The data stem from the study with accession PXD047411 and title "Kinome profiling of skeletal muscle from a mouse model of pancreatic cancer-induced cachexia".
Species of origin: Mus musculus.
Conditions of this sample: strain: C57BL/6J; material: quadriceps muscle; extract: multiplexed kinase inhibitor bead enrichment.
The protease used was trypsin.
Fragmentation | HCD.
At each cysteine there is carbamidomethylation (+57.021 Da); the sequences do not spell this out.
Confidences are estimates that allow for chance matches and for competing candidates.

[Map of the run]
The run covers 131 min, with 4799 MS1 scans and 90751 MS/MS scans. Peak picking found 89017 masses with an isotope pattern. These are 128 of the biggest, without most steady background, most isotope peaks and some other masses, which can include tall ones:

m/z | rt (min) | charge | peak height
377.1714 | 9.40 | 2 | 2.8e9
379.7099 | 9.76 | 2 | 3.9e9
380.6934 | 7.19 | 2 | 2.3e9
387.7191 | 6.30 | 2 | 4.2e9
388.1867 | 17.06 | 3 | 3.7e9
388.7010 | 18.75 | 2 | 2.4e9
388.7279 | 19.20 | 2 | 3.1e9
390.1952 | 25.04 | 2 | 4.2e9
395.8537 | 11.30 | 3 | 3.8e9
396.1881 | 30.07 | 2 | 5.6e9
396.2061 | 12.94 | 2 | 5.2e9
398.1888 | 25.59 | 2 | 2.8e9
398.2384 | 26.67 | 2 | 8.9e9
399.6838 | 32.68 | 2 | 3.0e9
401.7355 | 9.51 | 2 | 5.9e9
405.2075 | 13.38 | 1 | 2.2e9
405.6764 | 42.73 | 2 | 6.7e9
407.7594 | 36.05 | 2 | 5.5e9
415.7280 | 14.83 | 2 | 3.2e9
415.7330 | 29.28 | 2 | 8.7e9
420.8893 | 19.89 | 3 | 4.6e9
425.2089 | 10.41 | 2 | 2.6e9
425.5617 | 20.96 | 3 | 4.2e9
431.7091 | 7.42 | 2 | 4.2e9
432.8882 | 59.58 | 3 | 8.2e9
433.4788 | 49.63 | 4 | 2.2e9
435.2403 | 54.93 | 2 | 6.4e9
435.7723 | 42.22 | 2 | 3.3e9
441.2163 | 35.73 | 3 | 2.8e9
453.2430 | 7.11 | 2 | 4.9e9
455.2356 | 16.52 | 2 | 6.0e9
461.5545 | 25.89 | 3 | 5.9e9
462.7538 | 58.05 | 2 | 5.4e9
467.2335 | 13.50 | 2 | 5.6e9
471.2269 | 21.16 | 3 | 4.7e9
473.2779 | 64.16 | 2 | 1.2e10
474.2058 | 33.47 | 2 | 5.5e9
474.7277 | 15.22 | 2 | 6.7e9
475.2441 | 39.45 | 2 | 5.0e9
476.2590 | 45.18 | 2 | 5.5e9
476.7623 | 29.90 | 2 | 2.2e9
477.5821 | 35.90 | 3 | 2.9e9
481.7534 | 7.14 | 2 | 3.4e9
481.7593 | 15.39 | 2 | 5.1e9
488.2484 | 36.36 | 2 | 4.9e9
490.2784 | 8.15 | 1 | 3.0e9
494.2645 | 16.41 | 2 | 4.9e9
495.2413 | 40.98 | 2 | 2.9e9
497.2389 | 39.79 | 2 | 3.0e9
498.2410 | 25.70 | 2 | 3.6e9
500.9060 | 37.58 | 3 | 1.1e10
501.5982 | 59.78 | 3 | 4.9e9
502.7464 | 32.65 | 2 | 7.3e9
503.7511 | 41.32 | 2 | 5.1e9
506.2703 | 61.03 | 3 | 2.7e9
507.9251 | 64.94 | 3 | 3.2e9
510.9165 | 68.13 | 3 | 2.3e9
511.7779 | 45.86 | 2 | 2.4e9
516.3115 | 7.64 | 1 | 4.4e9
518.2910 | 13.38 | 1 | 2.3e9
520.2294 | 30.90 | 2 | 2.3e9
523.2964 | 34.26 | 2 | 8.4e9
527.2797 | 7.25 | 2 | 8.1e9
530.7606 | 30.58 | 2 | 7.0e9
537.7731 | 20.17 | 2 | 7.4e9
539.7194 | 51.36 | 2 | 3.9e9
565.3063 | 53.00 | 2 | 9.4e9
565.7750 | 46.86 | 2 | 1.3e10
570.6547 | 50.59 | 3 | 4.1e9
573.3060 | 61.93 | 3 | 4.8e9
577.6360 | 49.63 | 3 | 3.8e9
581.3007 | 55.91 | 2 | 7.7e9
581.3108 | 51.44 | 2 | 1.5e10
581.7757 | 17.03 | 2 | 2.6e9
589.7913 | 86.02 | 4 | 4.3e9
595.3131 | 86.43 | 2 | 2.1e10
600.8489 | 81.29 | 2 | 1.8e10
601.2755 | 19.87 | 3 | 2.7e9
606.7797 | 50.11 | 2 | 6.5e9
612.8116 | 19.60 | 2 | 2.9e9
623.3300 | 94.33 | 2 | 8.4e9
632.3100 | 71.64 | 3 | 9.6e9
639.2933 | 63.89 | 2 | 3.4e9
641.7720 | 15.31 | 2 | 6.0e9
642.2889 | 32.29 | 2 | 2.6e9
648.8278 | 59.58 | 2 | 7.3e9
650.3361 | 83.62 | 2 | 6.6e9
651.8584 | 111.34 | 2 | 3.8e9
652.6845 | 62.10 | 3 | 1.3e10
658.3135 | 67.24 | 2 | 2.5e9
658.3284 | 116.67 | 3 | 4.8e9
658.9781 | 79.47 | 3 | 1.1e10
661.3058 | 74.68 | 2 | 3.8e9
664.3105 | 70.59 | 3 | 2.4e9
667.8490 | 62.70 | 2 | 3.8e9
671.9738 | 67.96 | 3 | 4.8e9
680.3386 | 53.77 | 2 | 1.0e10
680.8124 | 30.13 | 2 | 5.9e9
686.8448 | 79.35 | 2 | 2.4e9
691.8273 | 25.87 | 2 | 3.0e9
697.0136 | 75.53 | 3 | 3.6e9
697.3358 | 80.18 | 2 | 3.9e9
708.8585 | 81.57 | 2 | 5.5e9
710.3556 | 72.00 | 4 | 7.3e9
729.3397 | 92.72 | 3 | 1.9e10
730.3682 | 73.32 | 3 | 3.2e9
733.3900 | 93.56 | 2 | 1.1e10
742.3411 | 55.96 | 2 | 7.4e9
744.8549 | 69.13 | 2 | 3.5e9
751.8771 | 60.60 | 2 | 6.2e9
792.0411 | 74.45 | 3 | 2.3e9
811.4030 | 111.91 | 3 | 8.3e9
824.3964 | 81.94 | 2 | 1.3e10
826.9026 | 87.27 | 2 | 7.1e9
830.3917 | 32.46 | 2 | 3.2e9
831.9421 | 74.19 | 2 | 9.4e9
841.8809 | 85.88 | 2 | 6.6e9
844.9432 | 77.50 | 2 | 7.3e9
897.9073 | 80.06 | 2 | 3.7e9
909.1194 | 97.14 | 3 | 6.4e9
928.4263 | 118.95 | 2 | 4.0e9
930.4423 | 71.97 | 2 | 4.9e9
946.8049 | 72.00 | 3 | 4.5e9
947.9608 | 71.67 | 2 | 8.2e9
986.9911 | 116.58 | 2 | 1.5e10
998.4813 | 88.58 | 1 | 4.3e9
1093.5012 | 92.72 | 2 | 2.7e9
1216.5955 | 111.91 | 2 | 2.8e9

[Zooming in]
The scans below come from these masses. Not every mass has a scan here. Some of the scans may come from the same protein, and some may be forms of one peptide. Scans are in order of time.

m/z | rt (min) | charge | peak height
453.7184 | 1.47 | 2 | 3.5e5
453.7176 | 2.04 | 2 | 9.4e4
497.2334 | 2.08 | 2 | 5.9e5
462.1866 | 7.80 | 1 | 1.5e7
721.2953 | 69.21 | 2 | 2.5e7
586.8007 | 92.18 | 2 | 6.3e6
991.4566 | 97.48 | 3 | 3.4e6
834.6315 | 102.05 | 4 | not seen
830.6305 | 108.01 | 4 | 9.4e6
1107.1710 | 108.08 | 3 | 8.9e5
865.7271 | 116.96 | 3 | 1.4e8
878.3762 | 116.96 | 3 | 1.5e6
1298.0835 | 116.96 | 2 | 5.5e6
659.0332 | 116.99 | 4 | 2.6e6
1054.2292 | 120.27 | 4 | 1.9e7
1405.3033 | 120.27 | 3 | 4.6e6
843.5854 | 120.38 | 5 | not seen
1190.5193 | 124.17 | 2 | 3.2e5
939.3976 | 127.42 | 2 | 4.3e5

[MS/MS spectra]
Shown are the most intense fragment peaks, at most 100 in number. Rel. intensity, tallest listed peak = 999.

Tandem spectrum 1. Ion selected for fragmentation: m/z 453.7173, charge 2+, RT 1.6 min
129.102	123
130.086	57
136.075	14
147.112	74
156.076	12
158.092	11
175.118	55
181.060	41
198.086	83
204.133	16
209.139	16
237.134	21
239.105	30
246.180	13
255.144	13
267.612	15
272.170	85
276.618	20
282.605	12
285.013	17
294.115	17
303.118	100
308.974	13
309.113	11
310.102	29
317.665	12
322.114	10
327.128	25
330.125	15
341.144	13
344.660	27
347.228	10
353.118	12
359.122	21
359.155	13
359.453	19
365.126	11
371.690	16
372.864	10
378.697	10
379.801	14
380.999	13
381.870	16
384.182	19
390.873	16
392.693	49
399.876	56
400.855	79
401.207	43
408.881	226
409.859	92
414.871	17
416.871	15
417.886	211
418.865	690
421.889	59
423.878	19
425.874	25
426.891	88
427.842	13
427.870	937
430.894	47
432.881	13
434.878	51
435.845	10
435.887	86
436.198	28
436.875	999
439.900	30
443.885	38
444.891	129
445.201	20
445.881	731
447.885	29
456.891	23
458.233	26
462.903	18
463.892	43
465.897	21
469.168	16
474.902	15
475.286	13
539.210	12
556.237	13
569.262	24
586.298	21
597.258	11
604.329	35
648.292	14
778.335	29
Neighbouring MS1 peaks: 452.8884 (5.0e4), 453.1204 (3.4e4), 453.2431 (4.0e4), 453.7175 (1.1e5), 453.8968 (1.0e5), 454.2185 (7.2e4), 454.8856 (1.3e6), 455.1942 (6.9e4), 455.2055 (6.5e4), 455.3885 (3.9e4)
Proposed peptide: not identified

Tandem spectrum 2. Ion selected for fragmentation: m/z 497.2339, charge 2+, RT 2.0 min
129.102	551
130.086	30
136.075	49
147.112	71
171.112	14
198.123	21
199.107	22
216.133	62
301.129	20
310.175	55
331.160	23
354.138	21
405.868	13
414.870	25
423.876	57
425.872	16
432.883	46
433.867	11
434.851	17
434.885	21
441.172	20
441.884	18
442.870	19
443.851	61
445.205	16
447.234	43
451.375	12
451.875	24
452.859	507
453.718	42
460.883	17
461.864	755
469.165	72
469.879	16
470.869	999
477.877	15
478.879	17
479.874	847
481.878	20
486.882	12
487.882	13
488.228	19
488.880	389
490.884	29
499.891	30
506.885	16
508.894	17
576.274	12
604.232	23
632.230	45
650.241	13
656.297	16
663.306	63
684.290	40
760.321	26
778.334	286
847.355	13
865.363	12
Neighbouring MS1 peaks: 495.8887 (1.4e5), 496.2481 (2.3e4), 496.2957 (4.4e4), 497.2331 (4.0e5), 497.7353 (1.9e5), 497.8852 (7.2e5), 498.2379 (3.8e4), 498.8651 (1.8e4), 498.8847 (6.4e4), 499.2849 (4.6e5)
Proposed peptide: SKDSEHYK
Match confidence: very high
Other possibilities: none found
From: Calsequestrin-1 (Casq1, O09165)
Ion assignments: 129.10: y1-H2O | 778.33: y6 | 147.11: y1 | 663.31: y5 | 216.13: b2 | 310.18: y2 | 136.08: imm(Y) | 447.23: y3 | 453.72: y7 2+ | 684.29: b6 | 130.09: y1-NH3 | 760.32: y6-H2O | 331.16: b3 | 199.11: b2-NH3 | 198.12: b2-H2O | 488.23: precursor-H2O 2+ | 445.21: y7-NH3 2+ | 656.30: a6 | 847.36: b7 | 576.27: y4

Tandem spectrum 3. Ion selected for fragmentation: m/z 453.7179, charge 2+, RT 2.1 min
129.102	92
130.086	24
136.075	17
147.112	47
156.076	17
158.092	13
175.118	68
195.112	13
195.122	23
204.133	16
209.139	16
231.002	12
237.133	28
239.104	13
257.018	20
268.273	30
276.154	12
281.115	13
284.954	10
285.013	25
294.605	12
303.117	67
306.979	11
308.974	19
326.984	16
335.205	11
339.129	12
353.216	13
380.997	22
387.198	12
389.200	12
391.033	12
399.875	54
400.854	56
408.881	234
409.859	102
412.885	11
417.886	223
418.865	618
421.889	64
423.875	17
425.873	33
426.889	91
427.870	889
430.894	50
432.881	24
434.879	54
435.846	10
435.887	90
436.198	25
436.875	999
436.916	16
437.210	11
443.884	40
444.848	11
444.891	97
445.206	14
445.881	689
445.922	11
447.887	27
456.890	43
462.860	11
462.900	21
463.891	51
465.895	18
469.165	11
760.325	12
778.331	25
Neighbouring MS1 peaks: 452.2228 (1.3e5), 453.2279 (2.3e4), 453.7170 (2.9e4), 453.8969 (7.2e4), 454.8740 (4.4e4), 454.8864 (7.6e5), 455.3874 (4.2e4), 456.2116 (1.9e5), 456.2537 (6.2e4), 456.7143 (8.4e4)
Proposed peptide: unassigned

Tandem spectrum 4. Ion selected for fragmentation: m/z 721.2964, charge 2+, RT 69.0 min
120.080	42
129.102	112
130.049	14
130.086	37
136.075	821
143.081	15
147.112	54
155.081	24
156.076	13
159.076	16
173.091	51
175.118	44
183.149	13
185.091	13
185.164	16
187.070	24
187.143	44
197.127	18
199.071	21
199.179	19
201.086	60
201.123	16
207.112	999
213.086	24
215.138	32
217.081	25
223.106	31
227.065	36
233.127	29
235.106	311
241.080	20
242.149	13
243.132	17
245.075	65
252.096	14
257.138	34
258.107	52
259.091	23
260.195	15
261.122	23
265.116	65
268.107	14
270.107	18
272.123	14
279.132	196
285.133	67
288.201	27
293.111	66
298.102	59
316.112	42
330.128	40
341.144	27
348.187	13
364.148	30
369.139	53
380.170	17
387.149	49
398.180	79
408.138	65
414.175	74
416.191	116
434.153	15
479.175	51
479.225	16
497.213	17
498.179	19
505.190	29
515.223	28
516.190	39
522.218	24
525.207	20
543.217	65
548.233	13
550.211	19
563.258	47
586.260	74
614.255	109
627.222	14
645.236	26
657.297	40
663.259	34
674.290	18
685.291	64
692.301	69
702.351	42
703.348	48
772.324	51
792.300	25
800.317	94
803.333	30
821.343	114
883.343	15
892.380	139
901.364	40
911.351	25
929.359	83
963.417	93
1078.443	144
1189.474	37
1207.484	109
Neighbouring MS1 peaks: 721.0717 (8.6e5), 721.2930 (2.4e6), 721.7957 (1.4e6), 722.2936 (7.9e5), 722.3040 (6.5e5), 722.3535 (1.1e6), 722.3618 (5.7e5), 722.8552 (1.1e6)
Proposed peptide: AYEDAAEEFHPY
Match confidence: very high
Other possibilities: none found
From: Calsequestrin-1 (Casq1, O09165)
Ion assignments: 207.11: a2 | 136.08: imm(Y) | 235.11: b2 | 279.13: y2 | 1078.44: y9 | 892.38: y7 | 416.19: y3 | 821.34: y6 | 1207.48: y10 | 963.42: y8 | 398.18: y3-H2O | 414.18: EFH internal | 692.30: y5 | 285.13: FH internal | 293.11: YE internal | 408.14: YED internal | 245.08: ED internal | 265.12: YE-CO internal | 543.22: EEFH internal | 201.09: AE internal | 298.10: EDA-H2O internal | 258.11: DAA internal | 479.18: b4 | 173.09: AE-CO internal | 387.15: EDAA internal | 563.26: y4 | 316.11: EDA internal | 120.08: imm(F) | 330.13: AEE internal | 1189.47: y10-H2O | 227.07: ED-H2O internal | 257.14: FH-CO internal | 803.33: y6-H2O | 364.15: b3 | 217.08: ED-CO internal | 522.22: a5 | 187.07: DA internal | 259.09: EE internal | 261.12: y2-H2O | 241.08: EE-H2O internal | 550.21: b5 | 674.29: y5-H2O | 159.08: DA-CO internal | 143.08: AA internal | 272.12: AAE internal

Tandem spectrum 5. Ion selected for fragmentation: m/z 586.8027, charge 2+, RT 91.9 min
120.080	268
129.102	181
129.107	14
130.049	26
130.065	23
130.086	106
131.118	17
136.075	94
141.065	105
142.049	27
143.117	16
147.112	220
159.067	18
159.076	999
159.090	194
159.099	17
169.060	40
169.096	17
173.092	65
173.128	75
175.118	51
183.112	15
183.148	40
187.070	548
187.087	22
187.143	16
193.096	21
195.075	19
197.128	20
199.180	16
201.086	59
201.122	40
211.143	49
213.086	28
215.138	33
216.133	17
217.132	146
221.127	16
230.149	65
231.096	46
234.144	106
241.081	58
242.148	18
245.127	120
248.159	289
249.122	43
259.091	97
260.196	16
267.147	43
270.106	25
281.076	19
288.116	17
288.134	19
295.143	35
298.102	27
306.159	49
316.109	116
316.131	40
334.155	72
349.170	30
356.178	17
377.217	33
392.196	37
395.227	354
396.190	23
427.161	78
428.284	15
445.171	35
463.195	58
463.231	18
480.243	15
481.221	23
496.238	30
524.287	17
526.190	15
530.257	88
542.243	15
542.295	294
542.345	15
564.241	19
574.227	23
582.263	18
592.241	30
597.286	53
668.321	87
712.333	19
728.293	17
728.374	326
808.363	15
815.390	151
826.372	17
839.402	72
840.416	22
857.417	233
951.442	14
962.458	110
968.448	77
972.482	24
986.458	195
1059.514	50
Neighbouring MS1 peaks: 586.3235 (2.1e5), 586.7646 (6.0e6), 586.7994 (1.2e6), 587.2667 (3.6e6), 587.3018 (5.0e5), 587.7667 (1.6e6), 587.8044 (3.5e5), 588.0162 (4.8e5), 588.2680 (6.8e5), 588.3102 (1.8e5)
Proposed peptide: IPFFATFDSK
Match confidence: very high
Other possibilities: none found
From: Calsequestrin-1 (Casq1, O09165)
Ion assignments: 120.08: imm(F) | 147.11: y1 | 129.10: y1-H2O | 815.39: y7 | 962.46: y8 | 130.09: y1-NH3 | 234.14: y2 | 530.26: y9 2+ | 668.32: y6 | 597.29: y5 | 1059.51: y9 | 211.14: b2 | 183.15: a2 | 349.17: y3 | 496.24: y4 | 216.13: y2-H2O

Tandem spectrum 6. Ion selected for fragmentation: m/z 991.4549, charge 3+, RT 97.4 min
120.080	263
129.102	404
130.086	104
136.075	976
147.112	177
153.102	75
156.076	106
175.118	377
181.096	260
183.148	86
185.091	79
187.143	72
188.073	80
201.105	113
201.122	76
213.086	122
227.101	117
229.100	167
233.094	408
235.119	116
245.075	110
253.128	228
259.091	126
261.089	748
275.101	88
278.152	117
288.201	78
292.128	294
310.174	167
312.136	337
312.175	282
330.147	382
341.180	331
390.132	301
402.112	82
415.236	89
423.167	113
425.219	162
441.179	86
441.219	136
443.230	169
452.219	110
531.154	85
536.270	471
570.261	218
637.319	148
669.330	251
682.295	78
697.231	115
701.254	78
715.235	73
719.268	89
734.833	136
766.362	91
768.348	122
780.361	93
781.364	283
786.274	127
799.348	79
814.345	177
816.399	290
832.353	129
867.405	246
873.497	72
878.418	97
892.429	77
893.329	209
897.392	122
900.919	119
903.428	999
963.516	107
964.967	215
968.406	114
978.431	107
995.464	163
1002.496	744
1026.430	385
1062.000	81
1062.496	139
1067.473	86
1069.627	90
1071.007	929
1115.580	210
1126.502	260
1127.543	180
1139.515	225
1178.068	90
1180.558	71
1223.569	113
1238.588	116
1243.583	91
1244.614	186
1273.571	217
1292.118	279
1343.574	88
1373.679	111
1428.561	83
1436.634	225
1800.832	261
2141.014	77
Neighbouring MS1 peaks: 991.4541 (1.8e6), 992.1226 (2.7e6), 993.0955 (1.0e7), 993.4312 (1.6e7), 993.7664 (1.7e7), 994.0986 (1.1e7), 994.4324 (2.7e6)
Proposed peptide: MEEPMTIPDKPNSEEEIVSFVEEHR
Match confidence: very high
Other possibilities: none found
From: Calsequestrin-1 (Casq1, O09165)
Ion assignments: 903.43: y7 | 1071.01: y18 2+ | 261.09: b2 | 1002.50: y8 | 233.09: a2 | 1026.43: b9-H2O | 330.15: PMT internal | 175.12: y1 | 312.14: PMT-H2O internal | 341.18: PDK internal | 390.13: b3 | 816.40: y6 | 312.18: y2 | 1292.12: y22 2+ | 120.08: imm(F) | 1800.83: y15 | 669.33: y5 | 570.26: y4 | 964.97: y16 2+ | 1115.58: y9 | 1244.61: y10 | 1127.54: y19 2+ | 814.35: b7-H2O | 443.23: PMTI internal | 229.10: PM internal | 1062.50: y18-NH3 2+ | 441.22: y3 | 832.35: b7 | 259.09: EE internal | 213.09: PD internal | 900.92: y15 2+ | 227.10: EP internal | 201.11: PM-CO internal | 1373.68: y11 | 452.22: y7 2+ | 1243.58: y21 2+ | 1178.07: y20 2+ | 719.27: b6 | 1062.00: y18-H2O 2+ | 185.09: PD-CO internal | 701.25: b6-H2O | 2141.01: y18

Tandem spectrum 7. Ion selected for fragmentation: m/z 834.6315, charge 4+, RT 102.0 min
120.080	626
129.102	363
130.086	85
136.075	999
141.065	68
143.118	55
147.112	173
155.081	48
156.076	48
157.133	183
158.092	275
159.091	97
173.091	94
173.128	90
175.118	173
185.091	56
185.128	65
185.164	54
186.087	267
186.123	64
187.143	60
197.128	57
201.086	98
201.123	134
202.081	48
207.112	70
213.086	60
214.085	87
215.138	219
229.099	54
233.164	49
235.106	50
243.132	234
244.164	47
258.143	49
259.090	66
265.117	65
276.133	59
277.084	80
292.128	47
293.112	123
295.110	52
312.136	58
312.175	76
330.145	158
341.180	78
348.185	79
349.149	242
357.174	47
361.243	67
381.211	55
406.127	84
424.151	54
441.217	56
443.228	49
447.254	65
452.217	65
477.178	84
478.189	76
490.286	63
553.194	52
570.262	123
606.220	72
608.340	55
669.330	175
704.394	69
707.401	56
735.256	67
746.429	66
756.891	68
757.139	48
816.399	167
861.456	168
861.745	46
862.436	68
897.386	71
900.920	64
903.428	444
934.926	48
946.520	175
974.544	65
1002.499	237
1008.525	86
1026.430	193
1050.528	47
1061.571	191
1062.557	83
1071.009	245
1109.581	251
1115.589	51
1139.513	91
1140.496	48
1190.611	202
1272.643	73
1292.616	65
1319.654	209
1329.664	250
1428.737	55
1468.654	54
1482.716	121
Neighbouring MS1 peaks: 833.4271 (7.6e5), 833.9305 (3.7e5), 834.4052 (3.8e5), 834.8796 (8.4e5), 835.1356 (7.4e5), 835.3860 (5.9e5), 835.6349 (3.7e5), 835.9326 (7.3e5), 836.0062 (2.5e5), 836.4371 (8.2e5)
Relative to scan 6, the neutral mass is about 363.15 Da heavier. Recurring here: scan 6's y5, y6, y7, y7 2+, y8, y9, y15 2+ and y18 2+.
Proposed peptide: EAFM(+15.99)EEPMTIPDKPNSEEEIVSFVEEHR
Match confidence: high
Other possibilities: none found
From: Calsequestrin-1 (Casq1, O09165)
Ion assignments: 120.08: imm(F) | 903.43: y7 | 158.09: y1-NH3 | 1071.01: y18 2+ | 1002.50: y8 | 669.33: y5 | 175.12: y1 | 816.40: y6 | 330.15: b3-H2O | 570.26: y4 | 201.09: b2 | 173.09: a2 | 406.13: M(+15.99)EE internal | 477.18: b4-H2O | 341.18: PDK internal | 312.18: y2 | 606.22: b5-H2O | 735.26: b6-H2O | 452.22: y7 2+ | 900.92: y15 2+ | 441.22: y3 | 424.15: FM(+15.99)E internal | 553.19: FM(+15.99)EE internal | 1115.59: y9 | 443.23: PMTI internal | 861.75: y22 3+

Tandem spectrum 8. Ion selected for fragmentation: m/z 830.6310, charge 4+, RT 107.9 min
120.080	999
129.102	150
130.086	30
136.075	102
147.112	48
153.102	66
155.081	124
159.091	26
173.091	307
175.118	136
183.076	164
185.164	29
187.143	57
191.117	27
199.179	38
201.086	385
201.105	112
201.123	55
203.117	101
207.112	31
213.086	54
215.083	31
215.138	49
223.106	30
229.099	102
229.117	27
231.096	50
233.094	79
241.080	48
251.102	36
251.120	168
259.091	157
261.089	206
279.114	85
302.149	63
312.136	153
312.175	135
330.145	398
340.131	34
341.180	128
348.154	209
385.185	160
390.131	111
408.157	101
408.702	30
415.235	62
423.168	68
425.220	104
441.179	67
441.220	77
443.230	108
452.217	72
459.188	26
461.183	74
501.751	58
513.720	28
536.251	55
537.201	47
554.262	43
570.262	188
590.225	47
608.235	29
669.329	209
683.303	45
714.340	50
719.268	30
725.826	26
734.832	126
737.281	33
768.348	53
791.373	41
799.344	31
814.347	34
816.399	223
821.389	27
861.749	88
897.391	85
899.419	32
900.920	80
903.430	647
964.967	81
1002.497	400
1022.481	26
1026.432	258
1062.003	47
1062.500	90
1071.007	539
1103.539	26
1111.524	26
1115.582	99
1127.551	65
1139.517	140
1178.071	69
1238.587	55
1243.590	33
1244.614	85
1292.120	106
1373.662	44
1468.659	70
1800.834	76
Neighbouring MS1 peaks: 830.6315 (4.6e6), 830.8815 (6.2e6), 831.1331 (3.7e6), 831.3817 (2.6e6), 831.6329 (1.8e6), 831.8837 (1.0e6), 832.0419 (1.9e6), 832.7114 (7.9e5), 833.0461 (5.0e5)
Against scan 7, this peptide measures about 16.00 Da lighter. The peaks in common include scan 7's y6, y7, y7 2+, y8, y9, y15 2+, y18 2+ and y22 3+.
Proposed peptide: EAFMEEPMTIPDKPNSEEEIVSFVEEHR
Match confidence: very high
Other possibilities: none found
From: Calsequestrin-1 (Casq1, O09165)
Ion assignments: 120.08: imm(F) | 903.43: y7 | 1071.01: y18 2+ | 1002.50: y8 | 330.15: b3-H2O | 201.09: b2 | 173.09: a2 | 816.40: y6 | 669.33: y5 | 348.15: b3 | 261.09: ME internal | 570.26: y4 | 251.12: FM-CO internal | 183.08: b2-H2O | 259.09: EE internal | 175.12: y1 | 312.18: y2 | 341.18: PDK internal | 201.11: PM-CO internal | 390.13: MEE internal | 443.23: PMTI internal | 1292.12: y22 2+ | 229.10: PM internal | 408.16: FME internal | 1115.58: y9 | 1062.50: y18-NH3 2+ | 861.75: y22 3+ | 279.11: FM internal | 1244.61: y10 | 964.97: y16 2+ | 900.92: y15 2+ | 233.09: MT internal | 441.22: y3 | 1800.83: y15 | 461.18: b4-H2O | 452.22: y7 2+ | 1178.07: y20 2+ | 1127.55: y19 2+ | 501.75: y8 2+ | 187.14: TI-CO internal | 201.12: VE-CO internal | 213.09: PD internal | 714.34: y18 3+ | 231.10: EE-CO internal | 215.14: TI internal | 241.08: EE-H2O internal | 1062.00: y18-H2O 2+ | 590.23: b5-H2O | 537.20: FMEE internal | 1373.66: y11 | 737.28: b6 | 1243.59: y21 2+ | 215.08: MT-H2O internal | 408.70: y6 2+ | 719.27: b6-H2O | 608.24: b5 | 229.12: VE internal | 459.19: EPMT internal | 1022.48: y17 2+

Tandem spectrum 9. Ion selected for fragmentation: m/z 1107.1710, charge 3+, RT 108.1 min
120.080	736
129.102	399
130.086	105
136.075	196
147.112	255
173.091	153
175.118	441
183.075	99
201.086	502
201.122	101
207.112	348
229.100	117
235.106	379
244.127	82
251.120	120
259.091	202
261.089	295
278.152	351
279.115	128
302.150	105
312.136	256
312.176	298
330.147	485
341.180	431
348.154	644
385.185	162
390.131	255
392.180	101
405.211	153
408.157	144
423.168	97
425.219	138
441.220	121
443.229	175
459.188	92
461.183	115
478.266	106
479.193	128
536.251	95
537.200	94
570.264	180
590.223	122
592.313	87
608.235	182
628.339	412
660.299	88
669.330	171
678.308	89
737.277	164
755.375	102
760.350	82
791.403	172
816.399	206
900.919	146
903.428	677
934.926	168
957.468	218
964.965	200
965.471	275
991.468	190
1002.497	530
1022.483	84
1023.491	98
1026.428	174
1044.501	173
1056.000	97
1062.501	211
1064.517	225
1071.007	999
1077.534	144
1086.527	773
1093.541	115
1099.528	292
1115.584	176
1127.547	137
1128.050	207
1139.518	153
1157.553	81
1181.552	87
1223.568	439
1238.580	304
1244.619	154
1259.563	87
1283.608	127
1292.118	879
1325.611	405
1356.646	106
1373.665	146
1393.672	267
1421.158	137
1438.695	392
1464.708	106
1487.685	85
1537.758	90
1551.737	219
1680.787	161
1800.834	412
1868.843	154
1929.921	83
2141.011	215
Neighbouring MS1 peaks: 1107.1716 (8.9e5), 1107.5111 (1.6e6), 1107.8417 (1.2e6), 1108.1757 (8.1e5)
The same neutral mass as scan 8, in a different charge state and at about the same time. Recurring here: scan 8's y11, y15, y15 2+, y16 2+, y17 2+, y18 2+, y19 2+ and y22 2+.
Proposed peptide: EAFMEEPMTIPDKPNSEEEIVSFVEEHR
Match confidence: very high
Other possibilities: none found
From: Calsequestrin-1 (Casq1, O09165)
Ion assignments: 1071.01: y18 2+ | 1292.12: y22 2+ | 120.08: imm(F) | 903.43: y7 | 348.15: b3 | 1002.50: y8 | 201.09: b2 | 330.15: b3-H2O | 175.12: y1 | 341.18: PDK internal | 1800.83: y15 | 235.11: SF internal | 207.11: SF-CO internal | 312.18: y2 | 261.09: ME internal | 965.47: y16 2+ isotope | 390.13: MEE internal | 2141.01: y18 | 1062.50: y18-NH3 2+ | 1128.05: y19 2+ isotope | 816.40: y6 | 259.09: EE internal | 964.97: y16 2+ | 608.24: b5 | 570.26: y4 | 1115.58: y9 | 443.23: PMTI internal | 669.33: y5 | 737.28: b6 | 1244.62: y10 | 173.09: a2 | 900.92: y15 2+ | 1373.67: y11 | 408.16: FME internal | 1421.16: y24 2+ | 1127.55: y19 2+ | 479.19: b4 | 279.12: FM internal | 1283.61: y22-NH3 2+ | 590.22: b5-H2O | 441.22: y3 | 251.12: FM-CO internal | 229.10: PM internal | 461.18: b4-H2O | 1356.65: y23 2+ | 183.08: b2-H2O | 537.20: FMEE internal | 459.19: EPMT internal | 1022.48: y17 2+ | 760.35: b13 2+ | 244.13: DK internal

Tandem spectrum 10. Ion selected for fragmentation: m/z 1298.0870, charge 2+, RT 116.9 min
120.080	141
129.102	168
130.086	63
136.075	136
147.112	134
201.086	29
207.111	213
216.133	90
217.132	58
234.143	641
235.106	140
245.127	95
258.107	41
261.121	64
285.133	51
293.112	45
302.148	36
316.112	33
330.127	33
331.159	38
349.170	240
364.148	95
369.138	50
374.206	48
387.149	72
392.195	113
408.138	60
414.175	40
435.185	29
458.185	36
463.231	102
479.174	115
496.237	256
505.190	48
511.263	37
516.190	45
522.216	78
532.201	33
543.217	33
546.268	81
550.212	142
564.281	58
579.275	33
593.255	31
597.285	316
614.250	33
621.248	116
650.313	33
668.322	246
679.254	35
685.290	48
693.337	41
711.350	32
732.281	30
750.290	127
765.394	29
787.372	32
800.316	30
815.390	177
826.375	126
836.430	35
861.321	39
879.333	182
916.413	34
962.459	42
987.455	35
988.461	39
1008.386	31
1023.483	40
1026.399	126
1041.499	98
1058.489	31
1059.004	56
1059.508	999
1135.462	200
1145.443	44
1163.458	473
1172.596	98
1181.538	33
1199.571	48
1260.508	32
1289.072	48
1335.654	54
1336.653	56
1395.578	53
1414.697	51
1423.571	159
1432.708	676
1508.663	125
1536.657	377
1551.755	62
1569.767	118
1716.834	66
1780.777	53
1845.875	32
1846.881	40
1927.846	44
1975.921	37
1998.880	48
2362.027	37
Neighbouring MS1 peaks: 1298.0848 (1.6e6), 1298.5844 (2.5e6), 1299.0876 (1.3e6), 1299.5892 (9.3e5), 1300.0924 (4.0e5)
Relative to scan 4, the neutral mass is about 1153.58 Da heavier. The peaks in common include scan 4's b2, b3, b4 and b5. Moved by the same mass: scan 4's y2 to 1432.71 (y12 here), y3 to 1569.77 (y13 here), y4 to 1716.83 (y14 here), y5 to 1845.88 (y15 here).
Proposed peptide: AYEDAAEEFHPYIPFFATFDSK
Match confidence: very high
Other possibilities: none found
From: Calsequestrin-1 (Casq1, O09165)
Ion assignments: 1059.51: y9 | 1432.71: y12 | 234.14: y2 | 1163.46: b10 | 1536.66: b13 | 597.29: y5 | 496.24: y4 | 668.32: y6 | 349.17: y3 | 207.11: a2 | 1135.46: a10 | 879.33: b8 | 815.39: y7 | 129.10: y1-H2O | 1423.57: b12 | 550.21: b5 | 120.08: imm(F) | 235.11: b2 | 136.08: imm(Y) | 147.11: y1 | 750.29: b7 | 1026.40: b9 | 1508.66: a13 | 1569.77: y13 | 621.25: b6 | 479.17: b4 | 392.20: PFF internal | 463.23: PFFA internal | 1172.60: y10 | 1041.50: y9-H2O | 245.13: PF internal | 364.15: b3 | 216.13: y2-H2O | 522.22: a5 | 387.15: EDAA internal | 1716.83: y14 | 261.12: PY internal | 130.09: y1-NH3 | 1551.76: y13-H2O | 408.14: YED internal | 217.13: PF-CO internal | 564.28: PFFAT internal | 1059.00: y18 2+ | 1336.65: y11 isotope | 1335.65: y11 | 1395.58: a12 | 1780.78: b15 | 1414.70: y12-H2O | 285.13: FH internal | 374.21: PYI internal | 1289.07: precursor-H2O 2+ | 1998.88: b17 | 293.11: YE internal | 1927.85: b16 | 1145.44: b10-H2O | 962.46: y8 | 258.11: DAA internal | 414.18: EFH internal | 1023.48: y17 2+ | 1846.88: y15 isotope | 861.32: b8-H2O | 331.16: y3-H2O | 2362.03: b20 | 511.26: HPYI internal | 316.11: EDA internal | 650.31: y6-H2O | 579.28: y5-H2O | 330.13: AEE internal | 543.22: EEFH internal | 532.20: b5-H2O | 1260.51: b11 | 711.35: PFFATF internal | 1845.88: y15 | 1008.39: b9-H2O | 593.26: a6 | 732.28: b7-H2O | 765.39: PYIPFF internal | 201.09: AE internal | 435.19: ATFD internal

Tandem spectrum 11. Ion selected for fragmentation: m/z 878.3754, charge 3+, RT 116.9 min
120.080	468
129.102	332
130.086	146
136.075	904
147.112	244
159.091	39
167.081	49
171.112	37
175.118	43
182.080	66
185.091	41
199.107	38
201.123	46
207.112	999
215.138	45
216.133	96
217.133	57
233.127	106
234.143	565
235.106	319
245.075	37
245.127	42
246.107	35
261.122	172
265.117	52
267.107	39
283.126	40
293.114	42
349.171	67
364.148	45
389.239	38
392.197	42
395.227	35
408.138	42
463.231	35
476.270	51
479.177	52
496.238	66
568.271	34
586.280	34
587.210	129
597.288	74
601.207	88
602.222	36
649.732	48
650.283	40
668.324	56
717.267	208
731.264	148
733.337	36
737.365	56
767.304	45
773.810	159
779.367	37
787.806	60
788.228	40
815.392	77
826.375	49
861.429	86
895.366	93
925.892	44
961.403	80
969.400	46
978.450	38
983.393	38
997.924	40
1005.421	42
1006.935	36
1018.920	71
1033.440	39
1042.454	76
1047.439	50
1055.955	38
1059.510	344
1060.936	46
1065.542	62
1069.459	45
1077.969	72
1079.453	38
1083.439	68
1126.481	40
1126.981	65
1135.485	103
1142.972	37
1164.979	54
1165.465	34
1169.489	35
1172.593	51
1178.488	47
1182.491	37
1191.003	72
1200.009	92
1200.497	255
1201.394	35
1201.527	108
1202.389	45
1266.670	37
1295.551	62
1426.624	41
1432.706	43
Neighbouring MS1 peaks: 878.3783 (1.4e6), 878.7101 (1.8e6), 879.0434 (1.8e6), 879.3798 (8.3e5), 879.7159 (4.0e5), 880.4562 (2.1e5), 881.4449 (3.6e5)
Against scan 10, the neutral mass is about 37.94 Da heavier. The peaks in common include that scan's y3, y4, y5, y6, y7, y9, y10 and y12. Shifted by that mass, divided by the ion's charge: scan 10's b10 to 1201.39, y17 2+ to 1042.45, y18 2+ to 1077.97.
Proposed peptide: AYEDAAEEFHPYIPFFATFDSK and a calcium ion in place of two protons (+37.947 Da), position not fixed by the fragments
Match confidence: high
Other possibilities: none found
From: Calsequestrin-1 (Casq1, O09165)
Ion assignments: 207.11: a2 | 136.08: imm(Y) | 234.14: y2 | 120.08: imm(F) | 1059.51: y9 | 129.10: y1-H2O | 235.11: b2 | 1200.50: b20 2+ | 147.11: y1 | 261.12: PY internal | 731.26: b12 2+ | 130.09: y1-NH3 | 233.13: PY-CO internal | 1135.49: y19 2+ | 216.13: y2-H2O | 1200.01: y20 2+ | 601.21: b10 2+ | 815.39: y7 | 1042.45: y17 2+ | 597.29: y5 | 1191.00: y20-H2O 2+ | 1077.97: y18 2+ | 1018.92: b17 2+ | 349.17: y3 | 496.24: y4 | 1126.98: y19-NH3 2+ | 787.81: b13 2+ | 217.13: PF-CO internal | 668.32: y6 | 265.12: YE-CO internal | 479.18: b4 | 1172.59: y10 | 649.73: b11 2+ | 364.15: b3 | 1202.39: b10 isotope | 1432.71: y12 | 408.14: YED internal | 245.13: PF internal | 293.11: YE internal | 392.20: PFF internal | 997.92: y16-H2O 2+ | 1126.48: y19-H2O 2+ | 1033.44: y17-H2O 2+ | 983.39: b16 2+ | 245.08: ED internal | 1142.97: b19 2+ | 1006.94: y16 2+ | 1201.39: b10 | 463.23: PFFA internal

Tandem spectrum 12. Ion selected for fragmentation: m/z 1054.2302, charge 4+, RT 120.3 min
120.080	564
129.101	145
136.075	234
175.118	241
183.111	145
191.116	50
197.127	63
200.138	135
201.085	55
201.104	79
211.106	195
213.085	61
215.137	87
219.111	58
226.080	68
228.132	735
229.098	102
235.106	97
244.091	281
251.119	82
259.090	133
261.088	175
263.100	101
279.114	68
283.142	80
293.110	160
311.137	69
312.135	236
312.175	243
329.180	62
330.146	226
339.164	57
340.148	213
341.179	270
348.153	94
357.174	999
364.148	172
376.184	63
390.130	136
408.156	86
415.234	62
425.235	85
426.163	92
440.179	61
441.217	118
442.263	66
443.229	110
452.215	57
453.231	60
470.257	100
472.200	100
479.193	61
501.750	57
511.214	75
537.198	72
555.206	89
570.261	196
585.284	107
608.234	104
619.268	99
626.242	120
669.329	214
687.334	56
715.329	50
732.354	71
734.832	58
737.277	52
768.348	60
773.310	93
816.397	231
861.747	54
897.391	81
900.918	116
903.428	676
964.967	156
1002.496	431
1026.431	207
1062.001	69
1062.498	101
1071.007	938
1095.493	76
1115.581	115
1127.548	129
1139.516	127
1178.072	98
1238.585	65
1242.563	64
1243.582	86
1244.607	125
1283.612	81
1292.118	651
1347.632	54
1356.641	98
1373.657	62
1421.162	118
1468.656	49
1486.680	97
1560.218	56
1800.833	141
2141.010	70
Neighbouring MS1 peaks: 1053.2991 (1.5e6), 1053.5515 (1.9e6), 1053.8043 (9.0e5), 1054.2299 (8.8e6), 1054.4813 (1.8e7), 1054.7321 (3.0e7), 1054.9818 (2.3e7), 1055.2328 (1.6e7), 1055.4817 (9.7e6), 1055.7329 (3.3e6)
Against scan 8, this peptide measures about 894.40 Da heavier. Shared peaks include that scan's y15 2+, y16 2+, y18 2+, y19 2+, y20 2+, y21 2+, y22 2+ and y22 3+. Moved by the same mass: scan 8's b2 to 1095.49 (b9 here), b3 to 1242.56 (b10 here).
Proposed peptide: LNEIDFYEAFMEEPMTIPDKPNSEEEIVSFVEEHR
Match confidence: very high
Other possibilities: none found
From: Calsequestrin-1 (Casq1, O09165)
Ion assignments: 357.17: b3 | 1071.01: y18 2+ | 228.13: b2 | 903.43: y7 | 1292.12: y22 2+ | 120.08: imm(F) | 1002.50: y8 | 244.09: NE internal | 341.18: PDK internal | 312.18: y2 | 175.12: y1 | 312.14: PMT-H2O internal | 136.08: imm(Y) | 816.40: y6 | 330.15: PMT internal | 669.33: y5 | 340.15: b3-NH3 | 570.26: y4 | 211.11: b2-NH3 | 261.09: ME internal | 364.15: YEA internal | 293.11: YE internal | 964.97: y16 2+ | 1800.83: y15 | 390.13: MEE internal | 200.14: a2 | 259.09: EE internal | 1127.55: y19 2+ | 441.22: y3 | 900.92: y15 2+ | 1115.58: y9 | 443.23: PMTI internal | 585.28: b5 | 229.10: PM internal | 263.10: DF internal | 1062.50: y18-NH3 2+ | 472.20: NEID internal | 470.26: b4 | 1356.64: y23 2+ | 1178.07: y20 2+ | 235.11: SF internal | 1486.68: y25 2+ | 348.15: EAF internal | 426.16: DFY internal | 555.21: DFYE internal | 215.14: TI internal | 408.16: FME internal | 1243.58: y21 2+ | 251.12: FM-CO internal | 1283.61: y22-NH3 2+ | 283.14: FY-CO internal | 201.10: PM-CO internal | 1095.49: b9 | 511.21: FYEA internal | 537.20: FMEE internal | 732.35: b6 | 2141.01: y18 | 1062.00: y18-H2O 2+ | 311.14: FY internal | 226.08: NE-H2O internal | 279.11: FM internal | 442.26: a4 | 1242.56: b10 | 197.13: TI-H2O internal | 376.18: IDF internal | 329.18: a3 | 1373.66: y11 | 479.19: EAFM internal | 213.09: PD internal | 440.18: FYE internal | 453.23: b4-NH3 | 219.11: AF internal | 339.16: b3-H2O | 452.22: y7 2+ | 501.75: y8 2+ | 1560.22: y26 2+ | 687.33: y11 2+ | 201.09: EA internal | 861.75: y22 3+ | 191.12: AF-CO internal | 715.33: b6-NH3

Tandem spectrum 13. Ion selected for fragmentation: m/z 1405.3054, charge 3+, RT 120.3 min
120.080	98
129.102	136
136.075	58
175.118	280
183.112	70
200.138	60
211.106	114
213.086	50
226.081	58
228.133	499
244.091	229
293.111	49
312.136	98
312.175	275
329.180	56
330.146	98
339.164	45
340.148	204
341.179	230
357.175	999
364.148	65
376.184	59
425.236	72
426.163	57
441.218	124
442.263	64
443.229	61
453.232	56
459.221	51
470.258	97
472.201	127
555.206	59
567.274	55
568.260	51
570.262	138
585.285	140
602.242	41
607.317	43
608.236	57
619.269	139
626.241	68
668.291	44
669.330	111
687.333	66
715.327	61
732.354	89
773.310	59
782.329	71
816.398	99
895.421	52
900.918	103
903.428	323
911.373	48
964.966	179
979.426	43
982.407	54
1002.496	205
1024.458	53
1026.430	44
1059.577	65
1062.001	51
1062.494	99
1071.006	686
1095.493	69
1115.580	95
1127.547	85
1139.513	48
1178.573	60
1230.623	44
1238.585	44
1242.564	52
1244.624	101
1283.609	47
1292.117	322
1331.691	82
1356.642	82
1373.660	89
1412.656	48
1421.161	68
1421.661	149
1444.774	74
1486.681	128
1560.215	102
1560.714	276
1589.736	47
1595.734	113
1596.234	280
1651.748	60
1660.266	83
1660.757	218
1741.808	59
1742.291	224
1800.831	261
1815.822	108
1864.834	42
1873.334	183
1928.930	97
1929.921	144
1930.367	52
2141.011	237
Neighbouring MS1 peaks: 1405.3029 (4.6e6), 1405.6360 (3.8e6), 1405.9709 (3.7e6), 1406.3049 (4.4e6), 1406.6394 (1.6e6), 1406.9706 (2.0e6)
Same neutral mass as scan 12, at another charge and at about the same time. Shared peaks include that scan's y16 2+, y18, y18 2+, y19 2+, y22 2+, y23 2+, y25 2+ and y26 2+.
Proposed peptide: LNEIDFYEAFMEEPMTIPDKPNSEEEIVSFVEEHR
Match confidence: very high
Other possibilities: none found
From: Calsequestrin-1 (Casq1, O09165)
Ion assignments: 357.18: b3 | 1071.01: y18 2+ | 228.13: b2 | 903.43: y7 | 1292.12: y22 2+ | 175.12: y1 | 1596.23: y27 2+ isotope | 1560.71: y26 2+ isotope | 312.18: y2 | 1800.83: y15 | 2141.01: y18 | 341.18: PDK internal | 244.09: NE internal | 1660.76: y28 2+ isotope | 1002.50: y8 | 340.15: b3-NH3 | 964.97: y16 2+ | 1929.92: y16 isotope | 585.29: b5 | 570.26: y4 | 1486.68: y25 2+ | 472.20: NEID internal | 441.22: y3 | 211.11: b2-NH3 | 1595.73: y27 2+ | 669.33: y5 | 900.92: y15 2+ | 1560.22: y26 2+ | 1244.62: y10 | 816.40: y6 | 1062.49: y18-NH3 2+ | 120.08: imm(F) | 312.14: PMT-H2O internal | 330.15: PMT internal | 470.26: b4 | 1928.93: y16 | 1115.58: y9 | 1373.66: y11 | 732.35: b6 | 1127.55: y19 2+ | 1660.27: y28 2+ | 1356.64: y23 2+ | 1095.49: b9 | 687.33: y11 2+ | 364.15: YEA internal | 442.26: a4 | 443.23: PMTI internal | 715.33: b6-NH3 | 200.14: a2 | 1651.75: y28-NH3 2+ | 555.21: DFYE internal | 376.18: IDF internal | 226.08: NE-H2O internal | 136.08: imm(Y) | 426.16: DFY internal | 453.23: b4-NH3 | 329.18: a3 | 567.27: b5-H2O | 1024.46: b8 | 1242.56: b10 | 895.42: b7 | 568.26: b5-NH3 | 1062.00: y18-H2O 2+ | 213.09: PD internal | 293.11: YE internal | 1412.66: y24-NH3 2+ | 1589.74: y13 | 1283.61: y22-NH3 2+ | 339.16: b3-H2O

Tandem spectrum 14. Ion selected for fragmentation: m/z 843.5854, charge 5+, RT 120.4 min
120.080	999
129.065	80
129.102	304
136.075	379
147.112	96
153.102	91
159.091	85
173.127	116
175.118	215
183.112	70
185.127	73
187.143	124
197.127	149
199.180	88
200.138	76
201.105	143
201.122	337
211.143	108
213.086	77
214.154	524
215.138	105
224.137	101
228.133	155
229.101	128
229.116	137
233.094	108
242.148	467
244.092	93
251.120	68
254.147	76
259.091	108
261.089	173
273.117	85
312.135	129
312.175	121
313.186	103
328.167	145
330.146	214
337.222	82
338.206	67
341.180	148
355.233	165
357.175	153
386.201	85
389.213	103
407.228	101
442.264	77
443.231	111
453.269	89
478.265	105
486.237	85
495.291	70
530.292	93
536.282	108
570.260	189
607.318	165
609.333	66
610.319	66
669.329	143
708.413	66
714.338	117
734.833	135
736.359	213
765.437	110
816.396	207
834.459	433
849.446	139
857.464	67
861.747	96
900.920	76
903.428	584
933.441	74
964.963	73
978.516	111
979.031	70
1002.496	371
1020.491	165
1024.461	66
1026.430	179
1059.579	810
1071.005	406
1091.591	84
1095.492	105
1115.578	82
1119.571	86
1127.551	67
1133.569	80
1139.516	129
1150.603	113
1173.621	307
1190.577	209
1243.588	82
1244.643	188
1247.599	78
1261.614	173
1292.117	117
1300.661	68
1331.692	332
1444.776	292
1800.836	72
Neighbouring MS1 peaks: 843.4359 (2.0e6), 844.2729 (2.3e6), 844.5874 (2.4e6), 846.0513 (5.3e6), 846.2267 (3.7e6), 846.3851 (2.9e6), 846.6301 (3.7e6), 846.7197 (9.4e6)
The same neutral mass as scan 12, at another charge and at about the same time. Shared peaks include scan 12's y15, y15 2+, y16 2+, y18 2+, y19 2+, y21 2+, y22 2+ and y22 3+.
Proposed peptide: LNEIDFYEAFMEEPMTIPDKPNSEEEIVSFVEEHR
Match confidence: very high
Other possibilities: none found
From: Calsequestrin-1 (Casq1, O09165)
Ion assignments: 120.08: imm(F) | 903.43: y7 | 1071.01: y18 2+ | 136.08: imm(Y) | 1002.50: y8 | 175.12: y1 | 330.15: PMT internal | 816.40: y6 | 570.26: y4 | 228.13: b2 | 357.18: b3 | 341.18: PDK internal | 669.33: y5 | 312.14: PMT-H2O internal | 312.18: y2 | 714.34: y18 3+ | 1292.12: y22 2+ | 443.23: PMTI internal | 1095.49: b9 | 861.75: y22 3+ | 1243.59: y21 2+ | 1115.58: y9 | 200.14: a2 | 900.92: y15 2+ | 964.96: y16 2+ | 1800.84: y15 | 1127.55: y19 2+ | 1024.46: b8

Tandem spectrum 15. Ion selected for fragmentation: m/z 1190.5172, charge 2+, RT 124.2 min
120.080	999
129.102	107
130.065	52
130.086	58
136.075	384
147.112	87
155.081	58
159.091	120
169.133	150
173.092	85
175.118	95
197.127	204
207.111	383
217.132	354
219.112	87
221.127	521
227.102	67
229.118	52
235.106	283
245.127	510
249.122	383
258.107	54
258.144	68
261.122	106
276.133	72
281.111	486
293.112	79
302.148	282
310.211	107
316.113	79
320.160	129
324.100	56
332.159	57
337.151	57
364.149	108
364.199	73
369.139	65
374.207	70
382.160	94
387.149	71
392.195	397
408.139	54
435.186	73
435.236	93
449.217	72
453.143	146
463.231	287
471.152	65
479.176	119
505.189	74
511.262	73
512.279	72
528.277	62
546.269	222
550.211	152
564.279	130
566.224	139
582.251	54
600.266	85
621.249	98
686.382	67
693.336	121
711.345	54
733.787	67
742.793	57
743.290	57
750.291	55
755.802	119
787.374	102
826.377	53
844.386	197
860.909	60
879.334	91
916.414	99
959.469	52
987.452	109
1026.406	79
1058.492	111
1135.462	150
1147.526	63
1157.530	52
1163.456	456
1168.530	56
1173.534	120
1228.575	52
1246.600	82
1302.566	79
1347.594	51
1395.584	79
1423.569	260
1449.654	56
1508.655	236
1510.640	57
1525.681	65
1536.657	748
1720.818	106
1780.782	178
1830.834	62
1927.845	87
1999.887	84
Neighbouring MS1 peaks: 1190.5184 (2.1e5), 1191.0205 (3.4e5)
Relative to scan 10, this peptide measures about 215.14 Da lighter. Shared peaks include that scan's b7, b8, b9, b10, b12, b13, b15 and b16. Shifted by that mass: that scan's y9 to 844.39 (y7 here).
Proposed peptide: AYEDAAEEFHPYIPFFATFD
Match confidence: very high
Other possibilities: none found
From: Calsequestrin-1 (Casq1, O09165)
Ion assignments: 120.08: imm(F) | 1536.66: b13 | 281.11: y2 | 1163.46: b10 | 392.20: PFF internal | 136.08: imm(Y) | 207.11: a2 | 463.23: PFFA internal | 235.11: b2 | 302.15: FAT-H2O internal | 1423.57: b12 | 1508.66: a13 | 844.39: y7 | 1780.78: b15 | 550.21: b5 | 1135.46: a10 | 564.28: PFFAT internal | 320.16: FAT internal | 479.18: b4 | 364.15: b3 | 621.25: b6 | 382.16: y3 | 879.33: b8 | 1927.85: b16 | 600.27: y5 | 1395.58: a12 | 316.11: EDA internal | 1026.41: b9 | 435.19: y4-H2O | 511.26: HPYI internal | 387.15: EDAA internal | 374.21: PYI internal | 1830.83: y15 | 750.29: b7 | 711.35: PFFATF internal | 582.25: y5-H2O | 258.11: DAA internal | 408.14: YED internal | 826.38: y7-H2O

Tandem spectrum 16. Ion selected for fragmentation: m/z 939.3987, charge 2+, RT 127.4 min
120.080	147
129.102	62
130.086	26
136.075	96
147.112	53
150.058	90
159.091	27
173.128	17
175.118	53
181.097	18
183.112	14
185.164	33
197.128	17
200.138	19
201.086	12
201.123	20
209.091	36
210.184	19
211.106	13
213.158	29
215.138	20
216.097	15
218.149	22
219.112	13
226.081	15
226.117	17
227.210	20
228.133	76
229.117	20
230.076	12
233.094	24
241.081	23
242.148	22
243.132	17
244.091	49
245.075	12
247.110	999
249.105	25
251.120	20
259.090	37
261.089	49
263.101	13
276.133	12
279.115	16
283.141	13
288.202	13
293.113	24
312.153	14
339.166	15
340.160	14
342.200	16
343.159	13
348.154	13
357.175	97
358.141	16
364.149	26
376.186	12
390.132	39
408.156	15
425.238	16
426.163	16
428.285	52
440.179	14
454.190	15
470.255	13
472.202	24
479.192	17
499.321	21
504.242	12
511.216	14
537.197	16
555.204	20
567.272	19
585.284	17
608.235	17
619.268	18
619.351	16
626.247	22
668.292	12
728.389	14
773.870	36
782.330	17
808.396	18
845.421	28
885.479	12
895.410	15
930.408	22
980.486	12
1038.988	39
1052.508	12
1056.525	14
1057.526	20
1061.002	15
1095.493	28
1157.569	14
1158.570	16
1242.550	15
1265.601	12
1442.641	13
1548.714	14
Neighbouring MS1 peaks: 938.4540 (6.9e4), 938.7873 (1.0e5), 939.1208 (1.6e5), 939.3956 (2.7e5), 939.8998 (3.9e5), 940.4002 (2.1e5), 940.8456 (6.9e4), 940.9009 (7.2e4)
Compared with scan 14, the neutral mass is about 2336.11 Da lighter. Recurring here: scan 14's b2, b3 and b9.
Proposed peptide: LNEIDFYEAFMEEPM
Match confidence: very high
Other possibilities: none found
From: Calsequestrin-1 (Casq1, O09165)
Ion assignments: 247.11: y2 | 120.08: imm(F) | 357.18: b3 | 136.08: imm(Y) | 150.06: y1 | 228.13: b2 | 244.09: NE internal | 261.09: ME internal | 390.13: MEE internal | 259.09: EE internal | 1095.49: b9 | 364.15: YEA internal | 472.20: NEID internal | 233.09: ME-CO internal | 293.11: YE internal | 241.08: EE-H2O internal | 201.12: ID-CO internal | 215.14: EI-CO internal | 555.20: DFYE internal | 251.12: FM-CO internal | 229.12: ID internal | 200.14: a2 | 567.27: b5-H2O | 479.19: EAFM internal | 585.28: b5 | 243.13: EI internal | 358.14: y3-H2O | 426.16: DFY internal | 537.20: FMEE internal | 279.12: FM internal | 216.10: NE-CO internal | 1242.55: b10 | 408.16: FME internal | 339.17: b3-H2O | 226.08: NE-H2O internal | 895.41: b7 | 440.18: FYE internal | 511.22: FYEA internal | 211.11: b2-NH3 | 348.15: EAF internal | 263.10: DF internal | 219.11: AF internal | 470.26: b4 | 376.19: IDF internal | 201.09: EA internal

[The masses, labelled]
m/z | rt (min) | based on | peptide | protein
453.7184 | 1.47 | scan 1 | unlabelled | -
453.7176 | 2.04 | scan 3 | unlabelled | -
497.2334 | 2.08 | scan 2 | SKDSEHYK | Casq1
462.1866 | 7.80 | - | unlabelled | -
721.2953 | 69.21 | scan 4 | AYEDAAEEFHPY | Casq1
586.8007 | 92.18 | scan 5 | IPFFATFDSK | Casq1
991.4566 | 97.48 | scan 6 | MEEPMTIPDKPNSEEEIVSFVEEHR | Casq1
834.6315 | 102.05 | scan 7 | EAFM(+15.99)EEPMTIPDKPNSEEEIVSFVEEHR | Casq1
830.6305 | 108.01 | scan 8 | EAFMEEPMTIPDKPNSEEEIVSFVEEHR | Casq1
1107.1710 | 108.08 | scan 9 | EAFMEEPMTIPDKPNSEEEIVSFVEEHR | Casq1
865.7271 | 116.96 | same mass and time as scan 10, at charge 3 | AYEDAAEEFHPYIPFFATFDSK | Casq1
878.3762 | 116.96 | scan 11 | AYEDAAEEFHPYIPFFATFDSK and a calcium ion in place of two protons (+37.947 Da), position not fixed by the fragments | Casq1
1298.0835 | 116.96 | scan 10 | AYEDAAEEFHPYIPFFATFDSK | Casq1
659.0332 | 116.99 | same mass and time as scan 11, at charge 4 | AYEDAAEEFHPYIPFFATFDSK with a calcium ion in place of two protons (+37.947 Da); the site is not settled | Casq1
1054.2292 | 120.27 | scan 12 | LNEIDFYEAFMEEPMTIPDKPNSEEEIVSFVEEHR | Casq1
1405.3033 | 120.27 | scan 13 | LNEIDFYEAFMEEPMTIPDKPNSEEEIVSFVEEHR | Casq1
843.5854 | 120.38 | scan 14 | LNEIDFYEAFMEEPMTIPDKPNSEEEIVSFVEEHR | Casq1
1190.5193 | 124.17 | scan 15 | AYEDAAEEFHPYIPFFATFD | Casq1
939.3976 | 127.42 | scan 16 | LNEIDFYEAFMEEPM | Casq1

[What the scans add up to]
- Scans 2, 4, 5, 6, 7, 8, 9, 10, 11, 12, 13, 14, 15 and 16: 9 peptides of Calsequestrin-1 (Casq1, O09165). These scans cover residues 188-217 and 226-260 of its 405 residues.